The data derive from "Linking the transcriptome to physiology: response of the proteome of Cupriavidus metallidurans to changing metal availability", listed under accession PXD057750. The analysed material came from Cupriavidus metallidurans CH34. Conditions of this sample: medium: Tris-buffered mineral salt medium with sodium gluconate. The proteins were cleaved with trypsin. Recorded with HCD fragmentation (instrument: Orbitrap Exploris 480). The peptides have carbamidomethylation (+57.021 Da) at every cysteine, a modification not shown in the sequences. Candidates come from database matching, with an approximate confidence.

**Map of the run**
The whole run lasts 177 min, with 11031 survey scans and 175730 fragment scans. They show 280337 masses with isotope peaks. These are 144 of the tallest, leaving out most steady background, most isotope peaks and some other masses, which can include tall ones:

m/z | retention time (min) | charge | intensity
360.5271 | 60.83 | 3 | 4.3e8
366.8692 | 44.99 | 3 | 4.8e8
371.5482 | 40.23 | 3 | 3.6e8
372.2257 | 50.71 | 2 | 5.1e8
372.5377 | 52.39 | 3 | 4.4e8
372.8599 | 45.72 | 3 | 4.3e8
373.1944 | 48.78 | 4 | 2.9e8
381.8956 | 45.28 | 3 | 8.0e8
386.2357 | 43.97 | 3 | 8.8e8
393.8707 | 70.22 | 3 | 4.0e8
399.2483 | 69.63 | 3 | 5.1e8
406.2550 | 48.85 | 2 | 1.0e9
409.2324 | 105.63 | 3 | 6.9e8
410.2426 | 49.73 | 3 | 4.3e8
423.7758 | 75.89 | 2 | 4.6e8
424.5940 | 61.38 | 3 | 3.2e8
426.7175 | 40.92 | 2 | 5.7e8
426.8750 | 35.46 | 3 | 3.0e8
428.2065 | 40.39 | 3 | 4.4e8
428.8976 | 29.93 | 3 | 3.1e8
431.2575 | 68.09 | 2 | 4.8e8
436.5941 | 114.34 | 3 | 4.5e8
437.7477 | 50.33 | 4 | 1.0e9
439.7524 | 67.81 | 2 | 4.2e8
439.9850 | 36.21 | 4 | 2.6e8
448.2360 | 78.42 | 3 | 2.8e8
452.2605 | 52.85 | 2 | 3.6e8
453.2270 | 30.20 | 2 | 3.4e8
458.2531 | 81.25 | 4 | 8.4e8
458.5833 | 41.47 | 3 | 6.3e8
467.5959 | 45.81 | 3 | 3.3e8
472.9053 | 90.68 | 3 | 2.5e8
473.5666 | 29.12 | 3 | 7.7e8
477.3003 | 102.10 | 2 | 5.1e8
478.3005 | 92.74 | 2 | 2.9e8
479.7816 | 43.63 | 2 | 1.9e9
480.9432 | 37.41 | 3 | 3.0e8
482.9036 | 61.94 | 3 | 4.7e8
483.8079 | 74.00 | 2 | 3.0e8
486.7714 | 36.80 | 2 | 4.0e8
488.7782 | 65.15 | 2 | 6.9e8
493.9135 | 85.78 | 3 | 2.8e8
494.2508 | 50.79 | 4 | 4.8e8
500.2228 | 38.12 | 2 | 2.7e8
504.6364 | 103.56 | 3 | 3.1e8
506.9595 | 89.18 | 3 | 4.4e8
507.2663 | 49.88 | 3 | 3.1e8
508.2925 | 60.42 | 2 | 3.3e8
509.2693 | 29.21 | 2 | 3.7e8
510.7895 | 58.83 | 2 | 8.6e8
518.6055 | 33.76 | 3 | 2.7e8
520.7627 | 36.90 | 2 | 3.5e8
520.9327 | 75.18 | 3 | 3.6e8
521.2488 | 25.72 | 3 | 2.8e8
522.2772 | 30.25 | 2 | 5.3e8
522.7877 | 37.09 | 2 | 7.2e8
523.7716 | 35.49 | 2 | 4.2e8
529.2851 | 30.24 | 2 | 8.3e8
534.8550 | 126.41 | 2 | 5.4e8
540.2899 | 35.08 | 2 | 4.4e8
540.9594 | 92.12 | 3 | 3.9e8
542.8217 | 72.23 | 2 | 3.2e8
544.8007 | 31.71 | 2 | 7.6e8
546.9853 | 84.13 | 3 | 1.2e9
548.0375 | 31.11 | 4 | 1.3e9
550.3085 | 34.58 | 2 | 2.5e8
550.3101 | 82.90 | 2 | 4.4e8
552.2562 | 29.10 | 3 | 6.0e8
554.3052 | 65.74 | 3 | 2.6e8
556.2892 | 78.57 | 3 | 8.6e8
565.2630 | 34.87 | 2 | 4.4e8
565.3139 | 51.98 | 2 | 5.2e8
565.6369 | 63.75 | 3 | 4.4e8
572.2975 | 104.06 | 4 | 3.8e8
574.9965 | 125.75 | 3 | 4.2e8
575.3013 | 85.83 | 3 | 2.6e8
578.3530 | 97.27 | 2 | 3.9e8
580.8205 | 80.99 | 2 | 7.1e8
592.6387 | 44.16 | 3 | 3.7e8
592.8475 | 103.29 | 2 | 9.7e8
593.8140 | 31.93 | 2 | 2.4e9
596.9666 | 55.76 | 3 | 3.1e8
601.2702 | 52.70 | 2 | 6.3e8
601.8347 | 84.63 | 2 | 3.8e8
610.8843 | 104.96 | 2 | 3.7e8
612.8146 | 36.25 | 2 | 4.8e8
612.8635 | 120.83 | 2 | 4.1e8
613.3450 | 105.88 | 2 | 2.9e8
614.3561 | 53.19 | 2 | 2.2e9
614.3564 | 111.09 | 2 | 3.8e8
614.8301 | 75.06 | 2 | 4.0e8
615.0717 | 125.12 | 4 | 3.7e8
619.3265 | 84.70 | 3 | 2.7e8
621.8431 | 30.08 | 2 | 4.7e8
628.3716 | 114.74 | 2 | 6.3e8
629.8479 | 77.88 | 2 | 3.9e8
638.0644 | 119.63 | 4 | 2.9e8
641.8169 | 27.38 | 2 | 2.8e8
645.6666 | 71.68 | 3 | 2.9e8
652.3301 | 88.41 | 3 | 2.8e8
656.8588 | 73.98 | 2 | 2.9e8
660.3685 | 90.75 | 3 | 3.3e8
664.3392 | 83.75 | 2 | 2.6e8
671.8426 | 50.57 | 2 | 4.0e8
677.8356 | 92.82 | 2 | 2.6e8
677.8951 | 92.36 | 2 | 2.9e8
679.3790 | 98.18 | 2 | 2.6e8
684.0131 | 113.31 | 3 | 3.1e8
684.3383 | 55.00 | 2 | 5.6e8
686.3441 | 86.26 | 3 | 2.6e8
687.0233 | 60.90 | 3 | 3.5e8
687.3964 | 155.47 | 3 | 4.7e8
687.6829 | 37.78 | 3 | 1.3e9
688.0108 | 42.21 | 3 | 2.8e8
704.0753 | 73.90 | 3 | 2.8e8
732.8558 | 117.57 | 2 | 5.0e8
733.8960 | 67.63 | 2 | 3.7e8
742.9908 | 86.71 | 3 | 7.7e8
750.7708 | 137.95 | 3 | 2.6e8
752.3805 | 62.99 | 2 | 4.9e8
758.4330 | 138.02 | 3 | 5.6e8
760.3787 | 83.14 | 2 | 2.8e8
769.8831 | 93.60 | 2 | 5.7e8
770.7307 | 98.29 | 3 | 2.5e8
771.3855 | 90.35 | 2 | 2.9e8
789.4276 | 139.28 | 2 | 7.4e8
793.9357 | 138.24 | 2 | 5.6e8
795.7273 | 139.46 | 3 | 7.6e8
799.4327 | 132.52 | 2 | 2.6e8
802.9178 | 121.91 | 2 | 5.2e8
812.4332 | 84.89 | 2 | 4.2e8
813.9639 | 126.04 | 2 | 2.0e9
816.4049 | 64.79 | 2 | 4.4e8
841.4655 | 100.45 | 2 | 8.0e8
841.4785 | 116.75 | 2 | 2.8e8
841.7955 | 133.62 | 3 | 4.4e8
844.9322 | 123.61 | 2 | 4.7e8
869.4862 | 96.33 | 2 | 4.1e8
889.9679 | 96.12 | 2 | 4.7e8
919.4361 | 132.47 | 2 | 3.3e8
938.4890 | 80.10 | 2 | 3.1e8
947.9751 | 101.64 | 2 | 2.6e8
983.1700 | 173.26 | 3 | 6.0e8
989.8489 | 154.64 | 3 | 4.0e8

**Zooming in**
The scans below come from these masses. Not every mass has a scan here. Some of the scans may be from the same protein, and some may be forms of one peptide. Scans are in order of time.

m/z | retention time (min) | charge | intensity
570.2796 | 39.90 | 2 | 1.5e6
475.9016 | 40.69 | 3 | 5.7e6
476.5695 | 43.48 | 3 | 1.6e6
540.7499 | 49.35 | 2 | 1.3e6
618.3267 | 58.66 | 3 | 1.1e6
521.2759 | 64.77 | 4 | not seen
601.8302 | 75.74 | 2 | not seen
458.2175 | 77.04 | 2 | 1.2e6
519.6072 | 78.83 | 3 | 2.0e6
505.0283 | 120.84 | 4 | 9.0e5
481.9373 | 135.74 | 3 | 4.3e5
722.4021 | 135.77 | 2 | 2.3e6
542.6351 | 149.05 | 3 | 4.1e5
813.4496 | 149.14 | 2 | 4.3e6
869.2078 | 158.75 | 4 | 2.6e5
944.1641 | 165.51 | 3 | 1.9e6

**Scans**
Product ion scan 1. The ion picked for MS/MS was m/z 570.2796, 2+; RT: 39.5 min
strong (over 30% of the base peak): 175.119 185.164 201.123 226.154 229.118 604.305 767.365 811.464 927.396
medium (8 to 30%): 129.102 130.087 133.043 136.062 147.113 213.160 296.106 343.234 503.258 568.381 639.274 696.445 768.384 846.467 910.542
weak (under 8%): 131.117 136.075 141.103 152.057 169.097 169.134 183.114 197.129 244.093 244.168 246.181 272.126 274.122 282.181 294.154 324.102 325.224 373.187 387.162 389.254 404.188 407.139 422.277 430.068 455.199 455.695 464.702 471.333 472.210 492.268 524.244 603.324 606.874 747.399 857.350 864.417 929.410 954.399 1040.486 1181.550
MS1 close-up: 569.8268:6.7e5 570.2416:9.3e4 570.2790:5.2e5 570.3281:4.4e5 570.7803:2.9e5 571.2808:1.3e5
Peptide: VLCYTVNDR
Assignment confidence: 0.99
From: Glycerophosphodiester phosphodiesterase, cytosolic (ugpQ, Q1LLP6)
Ion assignments: 133.043 = immonium C(cam), 136.075 = immonium Y, 175.119 = y1, 185.164 = a2, 213.160 = b2, 373.187 = b3, 387.162 = y3-NH3, 404.188 = y3, 455.199 = y7-H2O++, 455.695 = y7-NH3++, 503.258 = y4, 604.305 = y5, 767.365 = y6, 927.396 = y7, 1040.486 = y8

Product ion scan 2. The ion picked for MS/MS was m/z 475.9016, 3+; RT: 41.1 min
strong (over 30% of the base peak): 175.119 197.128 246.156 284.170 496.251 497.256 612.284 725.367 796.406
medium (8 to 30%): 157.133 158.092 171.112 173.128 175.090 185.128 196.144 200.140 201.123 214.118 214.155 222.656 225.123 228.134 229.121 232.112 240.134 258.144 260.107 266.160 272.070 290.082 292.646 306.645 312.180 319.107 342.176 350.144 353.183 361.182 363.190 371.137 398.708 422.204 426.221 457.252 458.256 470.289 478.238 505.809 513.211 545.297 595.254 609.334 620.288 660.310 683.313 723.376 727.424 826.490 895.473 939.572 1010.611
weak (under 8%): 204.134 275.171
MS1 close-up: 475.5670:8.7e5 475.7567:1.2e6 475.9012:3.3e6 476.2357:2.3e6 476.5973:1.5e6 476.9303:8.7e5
Peptide: QLECVALDANHR
Assignment confidence: 0.99
From: Glycerophosphodiester phosphodiesterase, cytosolic (ugpQ, Q1LLP6)
Ion assignments: 158.092 = y1-NH3, 175.119 = y1, 214.155 = a2, 225.123 = b2-NH3, 306.645 = y5++, 312.180 = y2, 353.183 = b3-H2O, 363.190 = y6++, 398.708 = y7++, 426.221 = y3, 497.256 = y4, 513.211 = b4-H2O, 595.254 = y5-NH3, 612.284 = y5, 683.313 = b6-H2O, 725.367 = y6, 796.406 = y7, 895.473 = y8
Likely co-fragmented peptide: CGTVAIVGRPNVGK/3 at m/z 476.60, with 204.134 = y2, 319.107 = b3, 727.424 = y7, 826.490 = y8, 939.572 = y9, 1010.611 = y10

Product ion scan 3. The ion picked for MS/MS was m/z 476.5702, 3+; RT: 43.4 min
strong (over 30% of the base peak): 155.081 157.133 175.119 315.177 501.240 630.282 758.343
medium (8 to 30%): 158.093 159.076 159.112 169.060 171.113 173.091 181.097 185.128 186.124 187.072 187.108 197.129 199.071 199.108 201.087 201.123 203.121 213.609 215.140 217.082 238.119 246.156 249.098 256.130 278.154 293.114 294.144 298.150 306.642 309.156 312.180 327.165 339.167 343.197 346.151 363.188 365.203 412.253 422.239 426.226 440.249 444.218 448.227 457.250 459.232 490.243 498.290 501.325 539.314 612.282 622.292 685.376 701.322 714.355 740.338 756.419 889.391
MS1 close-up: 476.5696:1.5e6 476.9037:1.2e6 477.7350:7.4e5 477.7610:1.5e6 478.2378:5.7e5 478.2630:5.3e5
Peptide: QLECVALDANHR via the M+2 peak
Assignment confidence: 0.95
From: Glycerophosphodiester phosphodiesterase, cytosolic (ugpQ, Q1LLP6)
Ion assignments: 158.093 = y1-NH3, 175.119 = y1, 306.642 = y5++, 312.180 = y2, 343.197 = a3, 363.188 = y6++, 426.226 = y3, 612.282 = y5, 630.282 = b5, 701.322 = b6

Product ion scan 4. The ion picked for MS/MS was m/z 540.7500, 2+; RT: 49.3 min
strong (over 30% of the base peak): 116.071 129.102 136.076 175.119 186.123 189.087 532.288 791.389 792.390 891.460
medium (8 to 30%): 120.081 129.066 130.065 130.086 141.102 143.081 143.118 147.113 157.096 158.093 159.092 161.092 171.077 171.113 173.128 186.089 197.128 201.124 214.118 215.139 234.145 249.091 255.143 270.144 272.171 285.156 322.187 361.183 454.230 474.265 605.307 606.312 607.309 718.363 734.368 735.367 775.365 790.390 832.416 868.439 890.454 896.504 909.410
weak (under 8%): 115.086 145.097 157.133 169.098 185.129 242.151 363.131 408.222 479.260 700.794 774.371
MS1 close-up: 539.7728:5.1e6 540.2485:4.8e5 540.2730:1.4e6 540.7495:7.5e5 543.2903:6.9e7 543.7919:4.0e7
Peptide: M[+15.9949]TNWPYPR
Assignment confidence: 0.99
From: Glycerophosphodiester phosphodiesterase, cytosolic (ugpQ, Q1LLP6)
Ion assignments: 136.076 = immonium Y, 158.093 = y1-NH3, 159.092 = immonium W, 175.119 = y1, 249.091 = b2, 255.143 = y2-NH3, 272.171 = y2, 363.131 = b3, 532.288 = y4, 718.363 = y5, 832.416 = y6
Likely co-fragmented peptide: STVGQMLADR/2 at m/z 539.27, with 189.087 = b2, 361.183 = y3, 474.265 = y4, 605.307 = y5, 790.390 = y7

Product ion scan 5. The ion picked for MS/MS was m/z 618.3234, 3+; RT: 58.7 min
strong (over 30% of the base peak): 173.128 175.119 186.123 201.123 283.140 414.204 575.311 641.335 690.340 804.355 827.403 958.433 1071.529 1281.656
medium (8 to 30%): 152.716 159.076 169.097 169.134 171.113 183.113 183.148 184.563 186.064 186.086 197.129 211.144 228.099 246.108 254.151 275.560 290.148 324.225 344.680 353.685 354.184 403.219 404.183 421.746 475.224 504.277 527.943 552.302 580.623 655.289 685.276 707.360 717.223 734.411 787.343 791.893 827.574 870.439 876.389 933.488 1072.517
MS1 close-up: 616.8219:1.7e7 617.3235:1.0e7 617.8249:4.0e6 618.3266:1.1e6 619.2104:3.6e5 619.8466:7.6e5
Peptide: LSADGKPILMHDATLDR
Assignment confidence: 0.99
From: Glycerophosphodiester phosphodiesterase, cytosolic (ugpQ, Q1LLP6)
Ion assignments: 159.076 = int SA, 173.128 = a2, 175.119 = y1, 183.113 = b2-H2O, 183.148 = int PI-CO, 186.123 = int GK, 201.123 = b2, 211.144 = int PI, 254.151 = b3-H2O, 290.148 = y2, 414.204 = y7++, 504.277 = y4, 527.943 = y14+++, 575.311 = y5, 641.335 = y11++, 690.340 = y6, 827.403 = y7, 870.439 = y16++, 958.433 = y8, 1071.529 = y9, 1281.656 = y11

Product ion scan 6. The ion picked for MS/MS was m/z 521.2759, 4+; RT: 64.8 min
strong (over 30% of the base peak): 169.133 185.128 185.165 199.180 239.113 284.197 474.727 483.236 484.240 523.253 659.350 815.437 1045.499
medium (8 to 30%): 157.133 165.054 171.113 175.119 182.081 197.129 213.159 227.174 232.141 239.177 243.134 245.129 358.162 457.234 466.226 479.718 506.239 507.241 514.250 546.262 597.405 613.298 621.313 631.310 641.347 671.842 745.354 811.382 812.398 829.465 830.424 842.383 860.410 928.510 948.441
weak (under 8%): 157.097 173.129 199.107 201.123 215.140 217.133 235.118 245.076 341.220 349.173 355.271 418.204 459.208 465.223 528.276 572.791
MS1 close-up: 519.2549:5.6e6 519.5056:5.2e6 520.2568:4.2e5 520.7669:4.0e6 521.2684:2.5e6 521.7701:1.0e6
Peptide: unidentified

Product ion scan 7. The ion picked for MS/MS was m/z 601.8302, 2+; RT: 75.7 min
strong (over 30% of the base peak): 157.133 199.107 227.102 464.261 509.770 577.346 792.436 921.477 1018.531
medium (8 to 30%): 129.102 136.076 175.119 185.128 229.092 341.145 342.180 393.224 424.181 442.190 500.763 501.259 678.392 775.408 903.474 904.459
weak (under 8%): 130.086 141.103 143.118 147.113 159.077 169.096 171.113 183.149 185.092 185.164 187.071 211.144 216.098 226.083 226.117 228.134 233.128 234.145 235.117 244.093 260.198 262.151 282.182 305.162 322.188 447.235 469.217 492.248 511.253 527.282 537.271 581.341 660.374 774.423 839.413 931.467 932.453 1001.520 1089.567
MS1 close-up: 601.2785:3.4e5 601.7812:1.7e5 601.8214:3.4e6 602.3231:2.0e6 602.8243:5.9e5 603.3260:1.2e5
Peptide: LAPENTLAAFR
Assignment confidence: 0.99
From: Glycerophosphodiester phosphodiesterase, cytosolic (ugpQ, Q1LLP6)
Ion assignments: 141.103 = int AP-CO, 157.133 = a2, 169.096 = int AP, 175.119 = y1, 185.128 = b2, 199.107 = int PE-CO, 216.098 = int NT, 226.083 = int EN-H2O, 227.102 = int PE, 244.093 = int EN, 282.182 = b3, 305.162 = y2-NH3, 322.188 = y2, 341.145 = int PEN, 393.224 = y3, 442.190 = int PENT, 447.235 = y4-NH3, 464.261 = y4, 500.763 = y9-H2O++, 501.259 = y9-NH3++, 509.770 = y9++, 577.346 = y5, 678.392 = y6, 774.423 = y7-H2O, 775.408 = y7-NH3, 792.436 = y7, 903.474 = y8-H2O, 904.459 = y8-NH3, 921.477 = y8, 1018.531 = y9, 1089.567 = y10

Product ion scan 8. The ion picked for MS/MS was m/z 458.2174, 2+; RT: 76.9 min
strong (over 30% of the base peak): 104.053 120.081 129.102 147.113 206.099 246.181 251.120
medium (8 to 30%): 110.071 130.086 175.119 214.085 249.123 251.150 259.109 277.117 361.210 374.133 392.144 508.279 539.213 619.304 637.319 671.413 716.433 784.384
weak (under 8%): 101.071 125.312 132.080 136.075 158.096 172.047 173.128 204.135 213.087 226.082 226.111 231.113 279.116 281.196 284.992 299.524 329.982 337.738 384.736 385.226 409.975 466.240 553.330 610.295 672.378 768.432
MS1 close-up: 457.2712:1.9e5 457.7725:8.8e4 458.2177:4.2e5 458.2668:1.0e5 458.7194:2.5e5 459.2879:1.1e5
Peptide: MFEFDVK
Assignment confidence: 0.99
From: Glycerophosphodiester phosphodiesterase, cytosolic (ugpQ, Q1LLP6)
Ion assignments: 104.053 = immonium M, 120.081 = immonium F, 129.102 = y1-H2O, 130.086 = y1-NH3, 147.113 = y1, 246.181 = y2, 249.123 = int FE-CO, 251.120 = a2, 259.109 = int FE-H2O, 277.117 = int FE, 279.116 = b2, 361.210 = y3, 374.133 = int EFD-H2O, 392.144 = int EFD, 508.279 = y4, 539.213 = int FEFD, 619.304 = y5-H2O, 637.319 = y5, 784.384 = y6

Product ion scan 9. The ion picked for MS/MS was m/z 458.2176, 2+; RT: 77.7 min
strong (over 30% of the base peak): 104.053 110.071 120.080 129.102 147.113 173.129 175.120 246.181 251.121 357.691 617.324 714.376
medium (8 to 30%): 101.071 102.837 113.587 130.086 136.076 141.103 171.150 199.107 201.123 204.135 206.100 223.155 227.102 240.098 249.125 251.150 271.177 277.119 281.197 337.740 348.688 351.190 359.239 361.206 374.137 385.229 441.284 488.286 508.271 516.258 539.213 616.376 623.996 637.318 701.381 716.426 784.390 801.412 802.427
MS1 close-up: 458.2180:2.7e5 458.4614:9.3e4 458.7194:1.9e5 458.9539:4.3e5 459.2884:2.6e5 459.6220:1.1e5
The same precursor as scan 8. The peaks in common include that scan's y1, y2, y3, y4, y5 and y6.
Peptide: MFEFDVK
Assignment confidence: 0.99
From: Glycerophosphodiester phosphodiesterase, cytosolic (ugpQ, Q1LLP6)
Ion assignments: 104.053 = immonium M, 120.080 = immonium F, 129.102 = y1-H2O, 130.086 = y1-NH3, 147.113 = y1, 246.181 = y2, 251.121 = a2, 361.206 = y3, 508.271 = y4, 539.213 = int FEFD, 637.318 = y5, 784.390 = y6

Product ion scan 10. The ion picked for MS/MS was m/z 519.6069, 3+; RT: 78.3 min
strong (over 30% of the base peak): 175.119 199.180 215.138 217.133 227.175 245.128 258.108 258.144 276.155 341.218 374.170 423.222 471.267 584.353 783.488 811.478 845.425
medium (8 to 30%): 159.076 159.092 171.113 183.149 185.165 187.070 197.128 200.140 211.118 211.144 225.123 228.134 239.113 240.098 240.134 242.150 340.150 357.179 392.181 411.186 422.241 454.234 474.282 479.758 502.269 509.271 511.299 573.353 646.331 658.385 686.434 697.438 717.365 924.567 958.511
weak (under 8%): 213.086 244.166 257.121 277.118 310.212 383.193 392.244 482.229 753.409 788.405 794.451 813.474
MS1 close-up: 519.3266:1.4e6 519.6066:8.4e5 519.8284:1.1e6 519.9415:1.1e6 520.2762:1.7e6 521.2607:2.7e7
Peptide: ELDAAVIGAAHSAGFK
Assignment confidence: 0.90
From: Glycerophosphodiester phosphodiesterase, cytosolic (ugpQ, Q1LLP6)
Ion assignments: 215.138 = a2, 225.123 = b2-H2O, 340.150 = b3-H2O, 411.186 = b4-H2O, 422.241 = y4, 479.758 = y10++, 482.229 = b5-H2O, 509.271 = y5, 646.331 = y6, 717.365 = y7, 788.405 = y8, 845.425 = y9, 958.511 = y10
Likely co-fragmented peptide: IINLLPAQR/2 at m/z 519.33, with 175.119 = y1, 227.175 = b2, 341.218 = b3, 471.267 = y4, 584.353 = y5, 697.438 = y6, 811.478 = y7, 924.567 = y8

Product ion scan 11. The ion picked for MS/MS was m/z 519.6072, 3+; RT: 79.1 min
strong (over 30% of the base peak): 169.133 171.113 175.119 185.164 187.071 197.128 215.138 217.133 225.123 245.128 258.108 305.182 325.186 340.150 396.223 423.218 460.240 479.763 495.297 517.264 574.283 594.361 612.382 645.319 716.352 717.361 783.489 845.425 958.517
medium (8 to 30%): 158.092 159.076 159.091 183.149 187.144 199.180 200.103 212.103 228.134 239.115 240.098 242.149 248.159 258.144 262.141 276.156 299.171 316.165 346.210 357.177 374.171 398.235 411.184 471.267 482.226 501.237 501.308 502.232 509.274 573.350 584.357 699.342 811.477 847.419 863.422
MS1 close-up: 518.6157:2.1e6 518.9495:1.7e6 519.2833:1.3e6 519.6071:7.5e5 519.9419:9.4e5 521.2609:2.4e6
The same precursor as scan 10. Recurring here: that scan's y5, y7, y9, y10 and y10++.
Peptide: ELDAAVIGAAHSAGFK
Assignment confidence: 0.90
From: Glycerophosphodiester phosphodiesterase, cytosolic (ugpQ, Q1LLP6)
Ion assignments: 200.103 = int GAA, 215.138 = a2, 225.123 = b2-H2O, 242.149 = int AAV, 258.108 = int DAA, 340.150 = b3-H2O, 357.177 = int DAAV, 411.184 = b4-H2O, 423.218 = y9++, 479.763 = y10++, 482.226 = b5-H2O, 509.274 = y5, 717.361 = y7, 845.425 = y9, 958.517 = y10

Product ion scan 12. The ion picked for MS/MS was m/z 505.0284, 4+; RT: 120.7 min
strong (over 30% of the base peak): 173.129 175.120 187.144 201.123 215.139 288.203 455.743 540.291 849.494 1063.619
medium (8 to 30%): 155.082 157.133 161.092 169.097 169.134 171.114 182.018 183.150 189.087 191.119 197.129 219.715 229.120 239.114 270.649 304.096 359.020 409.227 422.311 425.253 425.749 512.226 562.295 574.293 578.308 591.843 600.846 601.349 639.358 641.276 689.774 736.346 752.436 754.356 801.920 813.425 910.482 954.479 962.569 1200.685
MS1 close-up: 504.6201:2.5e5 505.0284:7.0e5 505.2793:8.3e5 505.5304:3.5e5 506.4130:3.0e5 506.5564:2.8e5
Peptide: ITSLGDMVHTLPLVHDLR
Assignment confidence: 0.99
From: Lipopolysaccharide heptosyltransferase 1 (rfaC, Q1LL73)
Ion assignments: 161.092 = int TS-CO, 171.114 = int LG, 173.129 = int SL-CO, 175.120 = y1, 187.144 = a2, 189.087 = int TS, 197.129 = b2-H2O, 201.123 = int SL, 215.139 = b2, 229.120 = int DL, 239.114 = int HT, 270.649 = y4++, 288.203 = y2, 304.096 = int GDM, 425.253 = y7++, 540.291 = y4, 562.295 = int PLVHD, 591.843 = y10-H2O++, 600.846 = y10++, 639.358 = y5, 752.436 = y6, 801.920 = y14++, 849.494 = y7, 954.479 = b9, 962.569 = y8, 1063.619 = y9, 1200.685 = y10

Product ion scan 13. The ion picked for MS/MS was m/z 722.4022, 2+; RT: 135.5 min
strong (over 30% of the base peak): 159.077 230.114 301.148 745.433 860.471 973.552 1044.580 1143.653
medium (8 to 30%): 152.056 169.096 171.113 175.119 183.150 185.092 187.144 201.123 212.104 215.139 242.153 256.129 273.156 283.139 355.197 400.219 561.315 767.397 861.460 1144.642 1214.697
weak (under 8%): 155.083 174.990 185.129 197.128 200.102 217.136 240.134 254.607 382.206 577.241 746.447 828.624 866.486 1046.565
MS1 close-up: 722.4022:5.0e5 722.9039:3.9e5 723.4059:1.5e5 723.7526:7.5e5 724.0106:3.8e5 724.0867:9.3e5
Peptide: TGAAVALDALSLWR
Assignment confidence: 0.99
From: Glycerophosphodiester phosphodiesterase, cytosolic (ugpQ, Q1LLP6)
Ion assignments: 159.077 = b2, 171.113 = int AV, 175.119 = y1, 185.129 = int AL, 200.102 = int GAA, 201.123 = int LS, 212.104 = b3-H2O, 230.114 = b3, 273.156 = a4, 283.139 = b4-H2O, 301.148 = b4, 382.206 = b5-H2O, 400.219 = b5, 561.315 = y4, 745.433 = y6, 860.471 = y7, 973.552 = y8, 1044.580 = y9, 1143.653 = y10, 1214.697 = y11

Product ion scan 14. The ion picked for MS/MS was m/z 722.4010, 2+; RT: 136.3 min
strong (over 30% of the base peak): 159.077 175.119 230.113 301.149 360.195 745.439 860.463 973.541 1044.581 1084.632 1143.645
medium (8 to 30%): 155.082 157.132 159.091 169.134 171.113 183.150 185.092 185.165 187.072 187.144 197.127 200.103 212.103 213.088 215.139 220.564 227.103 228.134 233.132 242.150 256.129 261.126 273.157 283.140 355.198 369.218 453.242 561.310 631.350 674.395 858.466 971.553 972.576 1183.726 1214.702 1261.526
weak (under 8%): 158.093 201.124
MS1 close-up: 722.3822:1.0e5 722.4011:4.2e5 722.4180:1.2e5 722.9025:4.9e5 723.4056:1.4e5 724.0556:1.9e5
Same precursor as scan 13. Shared peaks include scan 13's y1, y4, y6, y7, y8, y9, y10 and y11.
Peptide: TGAAVALDALSLWR
Assignment confidence: 0.99
From: Glycerophosphodiester phosphodiesterase, cytosolic (ugpQ, Q1LLP6)
Ion assignments: 158.093 = y1-NH3, 159.077 = b2, 159.091 = immonium W, 171.113 = int AV, 175.119 = y1, 187.072 = int DA, 200.103 = int GAA, 201.124 = int LS, 212.103 = b3-H2O, 230.113 = b3, 242.150 = int AAV, 273.157 = a4, 283.140 = b4-H2O, 301.149 = b4, 453.242 = b6-H2O, 561.310 = y4, 674.395 = y5, 745.439 = y6, 860.463 = y7, 973.541 = y8, 1044.581 = y9, 1143.645 = y10, 1214.702 = y11
Likely co-fragmented peptide: M[+15.9949]LVLLNIDEVIR/2 at m/z 722.42, with 261.126 = b2, 360.195 = b3, 858.466 = y7, 971.553 = y8, 1084.632 = y9

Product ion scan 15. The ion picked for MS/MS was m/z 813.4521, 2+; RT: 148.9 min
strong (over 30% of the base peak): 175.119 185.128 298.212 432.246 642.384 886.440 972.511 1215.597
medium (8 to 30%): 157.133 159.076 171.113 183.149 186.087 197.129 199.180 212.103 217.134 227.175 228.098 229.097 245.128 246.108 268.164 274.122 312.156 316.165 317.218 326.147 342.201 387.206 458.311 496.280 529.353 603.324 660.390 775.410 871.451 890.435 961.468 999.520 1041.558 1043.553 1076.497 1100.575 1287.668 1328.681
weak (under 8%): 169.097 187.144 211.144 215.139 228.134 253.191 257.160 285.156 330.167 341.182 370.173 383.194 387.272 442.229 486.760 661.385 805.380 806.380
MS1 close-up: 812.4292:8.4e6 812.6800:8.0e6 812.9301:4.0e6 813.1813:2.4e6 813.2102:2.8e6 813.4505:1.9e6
Peptide: ALLLDTLPADWLER
Assignment confidence: 0.99
From: Glycerophosphodiester phosphodiesterase, cytosolic (ugpQ, Q1LLP6)
Ion assignments: 157.133 = a2, 175.119 = y1, 185.128 = b2, 298.212 = b3, 312.156 = int LDT-H2O, 330.167 = int LDT, 342.201 = int LLD, 603.324 = y4, 886.440 = y7, 999.520 = y8, 1100.575 = y9, 1215.597 = y10, 1328.681 = y11
Likely co-fragmented peptide: AAMLAAMAEHKPAIIYLAYPNNPTGNLFDADDMAAIVR/5 at m/z 812.81, with 274.122 = b3, 387.206 = b4, 387.272 = y3, 458.311 = y4, 775.410 = y7, 890.435 = y8, 1076.497 = y10

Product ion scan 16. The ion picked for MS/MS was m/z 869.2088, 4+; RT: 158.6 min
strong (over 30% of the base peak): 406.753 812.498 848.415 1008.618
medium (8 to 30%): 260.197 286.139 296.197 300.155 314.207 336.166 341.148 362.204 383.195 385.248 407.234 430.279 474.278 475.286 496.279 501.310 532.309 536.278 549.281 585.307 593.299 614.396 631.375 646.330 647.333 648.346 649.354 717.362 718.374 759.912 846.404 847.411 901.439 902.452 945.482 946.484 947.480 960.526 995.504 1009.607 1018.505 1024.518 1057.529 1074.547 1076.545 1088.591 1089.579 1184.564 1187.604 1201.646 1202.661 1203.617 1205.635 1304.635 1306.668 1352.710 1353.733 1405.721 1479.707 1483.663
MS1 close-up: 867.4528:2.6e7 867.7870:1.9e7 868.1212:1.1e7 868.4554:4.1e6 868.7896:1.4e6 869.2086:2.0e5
Peptide: VDALTLGELAALDAGGWHSPAYAGEPVPTLAAIAR
Assignment confidence: 0.60
Competing matches: other [0.40]
From: Glycerophosphodiester phosphodiesterase, cytosolic (ugpQ, Q1LLP6), if the peptide is right
Ion assignments: 286.139 = b3, 300.155 = int DAL, 383.195 = int GEPV, 385.248 = int LTLG, 406.753 = y8++, 430.279 = y4, 501.310 = y5, 614.396 = y6, 812.498 = y8, 995.504 = y19-NH3++, 1008.618 = y10, 1353.733 = b14

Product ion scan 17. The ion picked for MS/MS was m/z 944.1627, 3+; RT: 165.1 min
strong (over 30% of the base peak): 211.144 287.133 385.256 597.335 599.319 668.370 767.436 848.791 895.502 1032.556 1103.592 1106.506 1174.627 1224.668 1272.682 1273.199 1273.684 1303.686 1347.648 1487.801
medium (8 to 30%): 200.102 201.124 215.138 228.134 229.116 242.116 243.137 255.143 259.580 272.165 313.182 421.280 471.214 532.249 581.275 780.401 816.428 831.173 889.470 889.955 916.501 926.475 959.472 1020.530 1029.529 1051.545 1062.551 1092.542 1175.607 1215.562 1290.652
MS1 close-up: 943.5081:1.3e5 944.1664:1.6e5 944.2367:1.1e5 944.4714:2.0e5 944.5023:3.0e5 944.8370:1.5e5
Peptide: GAGTPPLLSSFSEVALEAAHQVAPDLPR
Assignment confidence: 0.90
From: Glycerophosphodiester phosphodiesterase, cytosolic (ugpQ, Q1LLP6)
Ion assignments: 255.143 = y2-NH3, 287.133 = b4, 385.256 = y3, 421.280 = int PPLL, 597.335 = y5, 668.370 = y6, 767.436 = y7, 895.502 = y8, 959.472 = b20-H2O++, 1032.556 = y9, 1062.551 = y20++, 1103.592 = y10, 1174.627 = y11, 1175.607 = y22++, 1272.682 = y24++, 1303.686 = y12, 1487.801 = y14

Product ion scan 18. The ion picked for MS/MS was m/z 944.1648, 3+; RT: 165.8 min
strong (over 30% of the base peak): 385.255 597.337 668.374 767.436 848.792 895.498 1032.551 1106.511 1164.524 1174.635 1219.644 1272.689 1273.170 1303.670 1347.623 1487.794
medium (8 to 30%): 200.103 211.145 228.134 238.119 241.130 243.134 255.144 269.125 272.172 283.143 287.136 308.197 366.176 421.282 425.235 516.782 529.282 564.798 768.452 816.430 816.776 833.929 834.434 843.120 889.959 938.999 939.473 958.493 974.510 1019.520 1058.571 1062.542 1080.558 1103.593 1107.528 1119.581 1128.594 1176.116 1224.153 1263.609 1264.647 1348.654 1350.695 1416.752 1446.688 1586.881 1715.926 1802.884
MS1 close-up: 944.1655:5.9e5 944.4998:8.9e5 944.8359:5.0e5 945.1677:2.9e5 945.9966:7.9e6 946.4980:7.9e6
The same precursor as scan 17. Shared peaks include that scan's y8, y9, y10, y11, y12, y14, y20++ and y24++.
Peptide: GAGTPPLLSSFSEVALEAAHQVAPDLPR
Assignment confidence: 0.99
From: Glycerophosphodiester phosphodiesterase, cytosolic (ugpQ, Q1LLP6)
Ion assignments: 211.145 = int PL, 228.134 = int QV, 243.134 = int LE, 255.144 = y2-NH3, 269.125 = b4-H2O, 272.172 = y2, 287.136 = b4, 308.197 = int PPL, 366.176 = b5-H2O, 385.255 = y3, 421.282 = int PPLL, 516.782 = y9++, 597.337 = y5, 668.374 = y6, 767.436 = y7, 895.498 = y8, 1032.551 = y9, 1062.542 = y20++, 1103.593 = y10, 1174.635 = y11, 1224.153 = y23++, 1272.689 = y24++, 1303.670 = y12, 1416.752 = y13, 1487.794 = y14, 1586.881 = y15, 1715.926 = y16

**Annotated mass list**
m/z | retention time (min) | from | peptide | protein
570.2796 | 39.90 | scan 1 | VLCYTVNDR | ugpQ
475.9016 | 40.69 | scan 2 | QLECVALDANHR | ugpQ
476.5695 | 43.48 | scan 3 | QLECVALDANHR via the M+2 peak | ugpQ
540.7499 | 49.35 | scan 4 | M[+15.9949]TNWPYPR | ugpQ
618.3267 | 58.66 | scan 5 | LSADGKPILMHDATLDR | ugpQ
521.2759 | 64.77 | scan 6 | unknown | -
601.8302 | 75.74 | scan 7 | LAPENTLAAFR | ugpQ
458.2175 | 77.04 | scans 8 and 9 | MFEFDVK | ugpQ
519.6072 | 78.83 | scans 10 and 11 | ELDAAVIGAAHSAGFK | ugpQ
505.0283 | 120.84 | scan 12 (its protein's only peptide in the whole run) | ITSLGDMVHTLPLVHDLR | rfaC (rests on one peptide)
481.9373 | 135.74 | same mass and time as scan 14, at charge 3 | TGAAVALDALSLWR | ugpQ
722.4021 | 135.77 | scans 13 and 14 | TGAAVALDALSLWR | ugpQ
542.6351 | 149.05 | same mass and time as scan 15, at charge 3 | ALLLDTLPADWLER | ugpQ
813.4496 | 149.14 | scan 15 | ALLLDTLPADWLER | ugpQ
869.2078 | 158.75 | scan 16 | VDALTLGELAALDAGGWHSPAYAGEPVPTLAAIAR (uncertain) | ugpQ, if the peptide is right
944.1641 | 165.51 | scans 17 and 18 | GAGTPPLLSSFSEVALEAAHQVAPDLPR | ugpQ

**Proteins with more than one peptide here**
- Scans 1, 2, 3, 4, 5, 7, 8, 9, 10, 11, 13, 14, 15, 17 and 18: 10 peptides of Glycerophosphodiester phosphodiesterase, cytosolic (ugpQ, Q1LLP6). These scans cover residues 1-8, 18-28, 37-60, 125-180 and 183-219 of its 245 residues. Scan 16 may belong here too.